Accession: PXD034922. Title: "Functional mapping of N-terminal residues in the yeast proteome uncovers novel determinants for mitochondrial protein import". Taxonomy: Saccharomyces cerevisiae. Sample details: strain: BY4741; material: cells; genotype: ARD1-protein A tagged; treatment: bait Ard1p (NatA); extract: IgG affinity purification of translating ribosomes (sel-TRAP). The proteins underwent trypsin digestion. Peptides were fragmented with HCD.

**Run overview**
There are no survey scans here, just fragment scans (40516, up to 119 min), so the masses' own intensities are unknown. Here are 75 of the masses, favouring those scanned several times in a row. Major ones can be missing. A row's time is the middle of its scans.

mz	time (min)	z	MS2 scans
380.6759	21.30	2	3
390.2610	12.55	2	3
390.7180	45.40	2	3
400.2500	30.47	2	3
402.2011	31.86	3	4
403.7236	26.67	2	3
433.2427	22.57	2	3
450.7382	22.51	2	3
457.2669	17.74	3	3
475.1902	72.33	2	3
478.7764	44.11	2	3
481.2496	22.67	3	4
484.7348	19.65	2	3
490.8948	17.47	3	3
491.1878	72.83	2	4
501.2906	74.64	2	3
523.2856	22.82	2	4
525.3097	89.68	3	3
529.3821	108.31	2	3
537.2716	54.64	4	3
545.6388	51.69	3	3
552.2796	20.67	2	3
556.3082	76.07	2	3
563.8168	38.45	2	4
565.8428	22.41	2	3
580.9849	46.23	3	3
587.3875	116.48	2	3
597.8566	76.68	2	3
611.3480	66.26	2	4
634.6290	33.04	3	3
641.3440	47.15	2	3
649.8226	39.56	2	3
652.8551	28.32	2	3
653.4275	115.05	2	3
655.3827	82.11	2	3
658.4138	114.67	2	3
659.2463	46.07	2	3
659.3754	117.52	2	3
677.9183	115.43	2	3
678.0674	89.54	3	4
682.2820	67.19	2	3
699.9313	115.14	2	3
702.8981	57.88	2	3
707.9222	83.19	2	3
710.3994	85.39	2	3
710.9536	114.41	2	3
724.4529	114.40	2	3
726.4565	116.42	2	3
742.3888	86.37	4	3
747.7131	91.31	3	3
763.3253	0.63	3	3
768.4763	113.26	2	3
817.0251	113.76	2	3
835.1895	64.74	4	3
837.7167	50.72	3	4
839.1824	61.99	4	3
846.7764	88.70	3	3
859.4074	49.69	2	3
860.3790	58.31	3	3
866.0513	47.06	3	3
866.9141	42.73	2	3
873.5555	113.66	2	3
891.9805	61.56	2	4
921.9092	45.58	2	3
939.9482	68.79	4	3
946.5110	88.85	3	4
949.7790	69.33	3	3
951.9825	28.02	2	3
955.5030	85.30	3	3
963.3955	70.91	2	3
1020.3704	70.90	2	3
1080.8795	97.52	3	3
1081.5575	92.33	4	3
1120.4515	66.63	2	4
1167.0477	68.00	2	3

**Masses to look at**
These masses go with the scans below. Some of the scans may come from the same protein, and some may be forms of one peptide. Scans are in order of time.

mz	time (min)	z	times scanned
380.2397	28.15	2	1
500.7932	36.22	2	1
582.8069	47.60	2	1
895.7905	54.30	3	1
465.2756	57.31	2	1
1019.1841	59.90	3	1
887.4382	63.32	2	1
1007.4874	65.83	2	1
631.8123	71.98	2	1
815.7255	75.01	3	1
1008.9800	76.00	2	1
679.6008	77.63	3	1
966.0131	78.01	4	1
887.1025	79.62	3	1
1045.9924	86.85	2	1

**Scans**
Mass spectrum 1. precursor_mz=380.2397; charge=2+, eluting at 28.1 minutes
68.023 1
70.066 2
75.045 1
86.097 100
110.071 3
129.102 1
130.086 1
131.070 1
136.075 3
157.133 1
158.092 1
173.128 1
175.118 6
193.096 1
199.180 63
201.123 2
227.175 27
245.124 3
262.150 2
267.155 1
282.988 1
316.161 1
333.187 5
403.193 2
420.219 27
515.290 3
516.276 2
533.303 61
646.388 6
What each peak is: 175.118: y1, 262.150: y2, 333.187: y3, 420.219: y4, 533.303: y5, 267.155: y5²⁺, 646.388: y6, 227.175: b2, 158.092: y1-NH3, 245.124: y2-NH3, 316.161: y3-NH3, 403.193: y4-NH3, 515.290: y5-H2O, 516.276: y5-NH3, 199.180: a2, 173.128: int(LS-CO), 201.123: int(LS), 86.097: immonium L/I
ID: LLLSASR 99%
From: Small ribosomal subunit protein RACK1 (ASC1, P38011)

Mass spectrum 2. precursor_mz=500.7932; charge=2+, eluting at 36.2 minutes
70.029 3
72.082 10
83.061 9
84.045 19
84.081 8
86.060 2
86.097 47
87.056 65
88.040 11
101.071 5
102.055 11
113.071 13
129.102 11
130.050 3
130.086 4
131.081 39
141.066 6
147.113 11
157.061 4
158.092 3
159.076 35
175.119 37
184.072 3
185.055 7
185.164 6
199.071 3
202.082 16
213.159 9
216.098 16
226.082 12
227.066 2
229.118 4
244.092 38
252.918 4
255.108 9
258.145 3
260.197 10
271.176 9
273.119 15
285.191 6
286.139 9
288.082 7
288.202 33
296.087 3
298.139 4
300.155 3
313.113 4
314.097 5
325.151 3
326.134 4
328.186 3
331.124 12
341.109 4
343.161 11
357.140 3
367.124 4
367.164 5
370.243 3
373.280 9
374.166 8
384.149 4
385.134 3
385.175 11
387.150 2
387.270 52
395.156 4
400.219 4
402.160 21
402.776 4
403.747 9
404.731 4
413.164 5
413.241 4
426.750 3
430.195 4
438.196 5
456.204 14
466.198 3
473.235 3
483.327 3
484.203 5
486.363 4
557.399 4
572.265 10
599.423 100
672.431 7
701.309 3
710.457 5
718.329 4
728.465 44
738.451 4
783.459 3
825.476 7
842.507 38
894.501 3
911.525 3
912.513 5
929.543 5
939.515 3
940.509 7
What each peak is: 175.119: y1, 288.202: y2, 387.270: y3, 599.423: y5, 728.465: y6, 842.507: y7, 929.543: y8, 159.076: b2, 273.119: b3, 402.160: b4, 158.092: y1-NH3, 271.176: y2-NH3, 370.243: y3-NH3, 483.327: y4-NH3, 710.457: y6-H2O, 825.476: y7-NH3, 413.241: y7-NH3²⁺, 911.525: y8-H2O, 912.513: y8-NH3, 141.066: b2-H2O, 255.108: b3-H2O, 384.149: b4-H2O, 385.134: b4-NH3, 484.203: b5-NH3, 131.081: a2, 374.166: a4, 184.072: int(SN-H2O), 185.164: int(VL-CO), 202.082: int(SN), 213.159: int(VL), 216.098: int(NE-CO), 226.082: int(NE-H2O), 229.118: int(EV), 244.092: int(NE), 313.113: int(SNE-H2O), 325.151: int(NEV-H2O), 331.124: int(SNE), 343.161: int(NEV), 430.195: int(SNEV), 72.082: immonium V, 84.045: immonium E-H2O, 86.097: immonium L/I, 87.056: immonium N, 102.055: immonium E
ID: ASNEVLVLR 99%
From: Small ribosomal subunit protein RACK1 (ASC1, P38011)

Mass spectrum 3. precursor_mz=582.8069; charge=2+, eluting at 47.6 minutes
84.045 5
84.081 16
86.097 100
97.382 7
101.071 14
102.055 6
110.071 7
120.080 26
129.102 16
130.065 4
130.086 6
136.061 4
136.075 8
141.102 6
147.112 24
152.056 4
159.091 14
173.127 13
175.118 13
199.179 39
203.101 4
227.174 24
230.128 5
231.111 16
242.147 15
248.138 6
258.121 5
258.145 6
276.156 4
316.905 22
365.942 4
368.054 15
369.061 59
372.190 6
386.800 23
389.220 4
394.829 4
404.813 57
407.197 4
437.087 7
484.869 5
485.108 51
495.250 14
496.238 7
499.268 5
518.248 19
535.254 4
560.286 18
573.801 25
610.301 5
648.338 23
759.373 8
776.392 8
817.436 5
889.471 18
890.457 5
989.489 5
What each peak is: 147.112: y1, 276.156: y2, 407.197: y3, 535.254: y4, 648.338: y5, 776.392: y6, 389.220: b3, 889.471: b7, 129.102: y1-H2O, 130.086: y1-NH3, 258.145: y2-H2O, 759.373: y6-NH3, 258.121: b2-H2O, 372.190: b3-NH3, 499.268: b4-H2O, 101.071: a1, 248.138: a2, 573.801: precursor-H2O²⁺, 84.045: immonium E-H2O, 84.081: immonium K-NH3, 86.097: immonium L/I, 102.055: immonium E, 120.080: immonium F
ID: QFLQLQMEK 99%
From: DNA polymerase alpha subunit B (POL12, P38121)

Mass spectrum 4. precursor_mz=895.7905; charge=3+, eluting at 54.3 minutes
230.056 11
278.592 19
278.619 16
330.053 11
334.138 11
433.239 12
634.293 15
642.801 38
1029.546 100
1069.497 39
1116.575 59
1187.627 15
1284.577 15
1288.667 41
What each peak is: 433.239: y5, 1029.546: y11, 1116.575: y12, 1187.627: y13, 1288.667: y14, 334.138: b3, 1069.497: b10, 1284.577: b12, 642.801: b12²⁺, 634.293: b12-NH3²⁺
ID: ADFIGHNSNINTLTASPDGTLIASAGK 90%
From: Small ribosomal subunit protein RACK1 (ASC1, P38011)

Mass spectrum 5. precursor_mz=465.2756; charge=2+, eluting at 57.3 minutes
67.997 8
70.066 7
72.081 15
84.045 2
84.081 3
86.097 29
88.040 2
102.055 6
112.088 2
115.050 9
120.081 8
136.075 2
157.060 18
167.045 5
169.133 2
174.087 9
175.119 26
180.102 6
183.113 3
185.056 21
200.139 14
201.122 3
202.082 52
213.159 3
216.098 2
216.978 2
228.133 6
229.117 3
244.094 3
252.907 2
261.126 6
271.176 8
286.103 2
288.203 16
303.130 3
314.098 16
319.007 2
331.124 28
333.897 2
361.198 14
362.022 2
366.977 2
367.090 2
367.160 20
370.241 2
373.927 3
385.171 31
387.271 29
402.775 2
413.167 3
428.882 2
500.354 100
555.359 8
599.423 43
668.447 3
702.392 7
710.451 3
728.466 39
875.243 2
Relative to scan 2, the neutral mass is about 71.04 Da lighter. Recurring here: scan 2's y1, y2, y3, y5 and y6. Shifted by that mass: that scan's b3 to 202.082 (b2 here), b4 to 331.124 (b3 here).
What each peak is: 175.119: y1, 288.203: y2, 387.271: y3, 500.354: y4, 599.423: y5, 728.466: y6, 202.082: b2, 331.124: b3, 271.176: y2-NH3, 370.241: y3-NH3, 710.451: y6-H2O, 185.056: b2-NH3, 314.098: b3-NH3, 413.167: b4-NH3, 174.087: a2, 303.130: a3, 201.122: int(EV-CO), 213.159: int(VL), 216.098: int(NE-CO), 229.117: int(EV), 244.094: int(NE), 72.081: immonium V, 84.045: immonium E-H2O, 86.097: immonium L/I, 102.055: immonium E, 112.088: immonium R-NH3
ID: SNEVLVLR 99%
From: Small ribosomal subunit protein RACK1 (ASC1, P38011)

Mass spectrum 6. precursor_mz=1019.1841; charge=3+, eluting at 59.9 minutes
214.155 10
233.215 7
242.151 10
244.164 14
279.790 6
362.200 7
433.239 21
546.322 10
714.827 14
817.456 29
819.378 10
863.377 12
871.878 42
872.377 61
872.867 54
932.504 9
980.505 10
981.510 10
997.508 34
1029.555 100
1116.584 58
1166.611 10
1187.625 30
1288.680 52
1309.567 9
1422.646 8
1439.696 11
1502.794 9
Against scan 4, the neutral mass is about 370.18 Da heavier. The peaks in common include scan 4's y5, y11, y12, y13 and y14. Moved by the same mass: that scan's b10 to 1439.696 (b13 here).
What each peak is: 362.200: y4, 433.239: y5, 546.322: y6, 932.504: y10, 1029.555: y11, 1116.584: y12, 1187.625: y13, 1288.680: y14, 1502.794: y16, 242.151: b2, 1439.696: b13, 1309.567: b12-NH3, 1422.646: b13-NH3, 819.378: b15-NH3²⁺, 214.155: a2
ID: QIEADFIGHNSNINTLTASPDGTLIASAGK 90%
From: Small ribosomal subunit protein RACK1 (ASC1, P38011)

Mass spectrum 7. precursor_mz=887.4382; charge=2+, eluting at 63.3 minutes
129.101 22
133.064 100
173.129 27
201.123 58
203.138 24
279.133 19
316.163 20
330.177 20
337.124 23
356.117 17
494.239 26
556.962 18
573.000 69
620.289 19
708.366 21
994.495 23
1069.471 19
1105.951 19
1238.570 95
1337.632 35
What each peak is: 203.138: y2, 494.239: b4, 708.366: b6, 994.495: b9, 1238.570: b11, 1337.632: b12
ID: KAMYTLSAQDEVFSLA 90%
From: Small ribosomal subunit protein RACK1 (ASC1, P38011)

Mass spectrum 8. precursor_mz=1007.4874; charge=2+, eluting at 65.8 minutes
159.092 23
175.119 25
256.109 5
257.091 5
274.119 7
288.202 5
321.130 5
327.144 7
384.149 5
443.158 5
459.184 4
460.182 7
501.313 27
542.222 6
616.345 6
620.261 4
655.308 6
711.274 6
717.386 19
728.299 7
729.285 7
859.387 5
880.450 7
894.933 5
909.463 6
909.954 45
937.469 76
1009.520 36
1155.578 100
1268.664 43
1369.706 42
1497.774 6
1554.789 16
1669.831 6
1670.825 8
What each peak is: 175.119: y1, 288.202: y2, 501.313: y4, 616.345: y5, 717.386: y6, 880.450: y7, 937.469: y8, 1155.578: y10, 1268.664: y11, 1369.706: y12, 1497.774: y13, 1554.789: y14, 1669.831: y15, 274.119: b2, 460.182: b4, 859.387: b8, 256.109: b2-H2O, 327.144: b3-H2O, 728.299: b7-H2O, 729.285: b7-NH3, 159.092: immonium W, 1670.825: y15 M+1
ID: WSADGQTLFAGYTDNVIR 99%
From: Small ribosomal subunit protein RACK1 (ASC1, P38011)

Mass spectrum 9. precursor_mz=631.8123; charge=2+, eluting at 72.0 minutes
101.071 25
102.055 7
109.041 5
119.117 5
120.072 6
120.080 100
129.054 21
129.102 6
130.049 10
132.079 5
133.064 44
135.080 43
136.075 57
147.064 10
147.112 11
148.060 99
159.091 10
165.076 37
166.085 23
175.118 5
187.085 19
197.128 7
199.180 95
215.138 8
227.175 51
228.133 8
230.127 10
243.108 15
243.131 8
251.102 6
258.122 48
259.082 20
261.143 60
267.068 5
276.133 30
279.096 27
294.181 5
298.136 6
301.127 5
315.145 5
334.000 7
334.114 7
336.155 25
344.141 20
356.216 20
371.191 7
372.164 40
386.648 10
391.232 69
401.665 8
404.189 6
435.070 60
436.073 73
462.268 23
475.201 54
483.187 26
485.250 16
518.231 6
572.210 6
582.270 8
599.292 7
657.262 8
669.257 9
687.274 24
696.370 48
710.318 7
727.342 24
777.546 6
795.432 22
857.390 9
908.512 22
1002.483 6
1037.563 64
What each peak is: 148.060: y1, 261.143: y2, 258.122: b2, 372.164: b3, 485.250: b4, 599.292: b5, 727.342: b6, 1002.483: b8, 130.049: y1-H2O, 243.131: y2-H2O, 371.191: y3-H2O, 582.270: b5-NH3, 710.318: b6-NH3, 857.390: b7-NH3, 230.127: a2, 404.189: int(QFQ), 518.231: int(NQFQ), 101.071: immonium Q, 102.055: immonium E, 120.080: immonium F, 159.091: immonium W
ID: AWNLNQFQIE 99%
From: Small ribosomal subunit protein RACK1 (ASC1, P38011)

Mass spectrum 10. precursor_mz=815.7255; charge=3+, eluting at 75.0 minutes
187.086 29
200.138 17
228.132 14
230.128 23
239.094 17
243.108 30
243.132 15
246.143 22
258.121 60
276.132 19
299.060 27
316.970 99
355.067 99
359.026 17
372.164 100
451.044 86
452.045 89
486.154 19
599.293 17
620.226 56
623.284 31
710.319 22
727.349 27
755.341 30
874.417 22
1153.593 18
Against scan 9, the neutral mass is about 1182.54 Da heavier. Shared peaks include scan 9's b2, b3, b5 and b6.
What each peak is: 246.143: y2, 755.341: y7, 258.121: b2, 372.164: b3, 599.293: b5, 727.349: b6, 874.417: b7, 228.132: y2-H2O, 710.319: b6-NH3, 230.128: a2
ID: AWNLNQFQIEADFIGHNSNIN 90%
From: Small ribosomal subunit protein RACK1 (ASC1, P38011)

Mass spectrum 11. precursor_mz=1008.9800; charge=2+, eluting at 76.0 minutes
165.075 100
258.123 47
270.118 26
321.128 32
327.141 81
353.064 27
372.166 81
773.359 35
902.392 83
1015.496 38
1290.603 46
Against scan 10, the neutral mass is about 428.21 Da lighter. Recurring here: scan 10's b2 and b3. Shifted by that mass: scan 10's y7 to 327.141 (y3 here).
What each peak is: 270.118: y2, 327.141: y3, 773.359: y7, 902.392: y8, 1015.496: y9, 1290.603: y11, 258.123: b2, 372.166: b3
ID: AWNLNQFQIEADFIGHN 99%
From: Small ribosomal subunit protein RACK1 (ASC1, P38011)

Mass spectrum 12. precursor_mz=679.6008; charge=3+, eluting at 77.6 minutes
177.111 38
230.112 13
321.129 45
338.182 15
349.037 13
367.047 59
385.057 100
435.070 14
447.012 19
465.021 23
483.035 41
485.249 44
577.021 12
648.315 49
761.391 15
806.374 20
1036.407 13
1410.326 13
What each peak is: no ion series assigned
ID: no confident match

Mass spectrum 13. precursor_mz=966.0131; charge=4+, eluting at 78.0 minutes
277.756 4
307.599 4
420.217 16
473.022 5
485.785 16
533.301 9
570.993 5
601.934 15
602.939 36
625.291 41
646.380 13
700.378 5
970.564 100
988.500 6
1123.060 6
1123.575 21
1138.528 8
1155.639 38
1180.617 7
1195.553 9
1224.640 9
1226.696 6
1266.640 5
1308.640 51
Compared with scan 1, the neutral mass is about 3101.56 Da heavier. Shared peaks include that scan's y4, y5 and y6.
What each peak is: 420.217: y4, 533.301: y5, 646.380: y6, 970.564: y9, 485.785: y9²⁺, 1155.639: y11, 1226.696: y12, 988.500: b18²⁺, 1123.060: b21-H2O²⁺, 1123.575: b21-NH3²⁺
ID: (+42.01)-ASNEVLVLRGTLEGHNGWVTSLATSAGQPNLLLSASR 60%
From: Small ribosomal subunit protein RACK1 (ASC1, P38011), if the peptide is right

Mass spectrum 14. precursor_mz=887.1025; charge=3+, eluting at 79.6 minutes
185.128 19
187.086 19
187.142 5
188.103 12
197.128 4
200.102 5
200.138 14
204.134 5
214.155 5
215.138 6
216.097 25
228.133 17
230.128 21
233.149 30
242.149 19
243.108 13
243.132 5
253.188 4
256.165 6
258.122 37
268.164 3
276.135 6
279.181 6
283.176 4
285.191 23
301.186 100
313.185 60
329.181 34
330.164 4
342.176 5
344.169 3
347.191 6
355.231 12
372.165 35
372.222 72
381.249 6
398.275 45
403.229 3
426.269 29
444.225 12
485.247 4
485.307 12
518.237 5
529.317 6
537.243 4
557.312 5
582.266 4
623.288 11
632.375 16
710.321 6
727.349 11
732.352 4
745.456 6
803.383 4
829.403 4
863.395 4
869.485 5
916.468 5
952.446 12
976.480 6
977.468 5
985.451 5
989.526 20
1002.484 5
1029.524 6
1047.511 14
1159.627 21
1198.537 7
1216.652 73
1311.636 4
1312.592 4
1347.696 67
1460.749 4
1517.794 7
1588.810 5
Compared with scan 10, the neutral mass is about 214.13 Da heavier. Shared peaks include that scan's b2, b3 and b6.
What each peak is: 233.149: y2, 347.191: y3, 829.403: y15²⁺, 258.122: b2, 372.165: b3, 485.247: b4, 727.349: b6, 215.138: y2-H2O, 329.181: y3-H2O, 330.164: y3-NH3, 952.446: y9-NH3, 582.266: b5-NH3, 710.321: b6-NH3, 985.451: b8-NH3, 230.128: a2, 344.169: a3, 342.176: int(NLN), 518.237: int(NQFQ)
ID: AWNLNQFQIEADFIGHNSNINTL 90%
From: Small ribosomal subunit protein RACK1 (ASC1, P38011)

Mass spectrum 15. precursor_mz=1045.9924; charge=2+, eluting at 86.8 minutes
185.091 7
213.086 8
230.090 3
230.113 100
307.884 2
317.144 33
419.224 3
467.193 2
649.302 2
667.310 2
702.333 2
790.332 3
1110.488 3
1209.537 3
What each peak is: 230.113: y2, 317.144: y3, 467.193: b4, 667.310: b6, 1209.537: b11, 213.086: y2-NH3, 649.302: b6-H2O, 185.091: int(SP)
ID: AMYTLSAQDEVFSLAFSPN 90%
From: Small ribosomal subunit protein RACK1 (ASC1, P38011)

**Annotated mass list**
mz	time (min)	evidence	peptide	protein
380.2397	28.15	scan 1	LLLSASR	ASC1
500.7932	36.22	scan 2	ASNEVLVLR	ASC1
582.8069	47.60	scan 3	QFLQLQMEK	POL12
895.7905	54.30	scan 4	ADFIGHNSNINTLTASPDGTLIASAGK	ASC1
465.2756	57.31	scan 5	SNEVLVLR	ASC1
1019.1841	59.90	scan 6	QIEADFIGHNSNINTLTASPDGTLIASAGK	ASC1
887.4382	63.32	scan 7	KAMYTLSAQDEVFSLA	ASC1
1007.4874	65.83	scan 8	WSADGQTLFAGYTDNVIR	ASC1
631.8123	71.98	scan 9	AWNLNQFQIE	ASC1
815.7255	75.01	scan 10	AWNLNQFQIEADFIGHNSNIN	ASC1
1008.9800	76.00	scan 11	AWNLNQFQIEADFIGHN	ASC1
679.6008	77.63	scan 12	not assigned	-
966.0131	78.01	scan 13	(+42.01)-ASNEVLVLRGTLEGHNGWVTSLATSAGQPNLLLSASR (uncertain)	ASC1, if the peptide is right
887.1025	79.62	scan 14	AWNLNQFQIEADFIGHNSNINTL	ASC1
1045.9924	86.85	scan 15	AMYTLSAQDEVFSLAFSPN	ASC1

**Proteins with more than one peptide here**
- Scans 1, 2, 4, 5, 6, 7, 8, 9, 10, 11, 14 and 15: 12 peptides of Small ribosomal subunit protein RACK1 (ASC1, P38011). These scans cover residues 2-10, 32-38, 180-216, 229-248 and 294-311 of its 319 residues. Scan 13 may belong here too.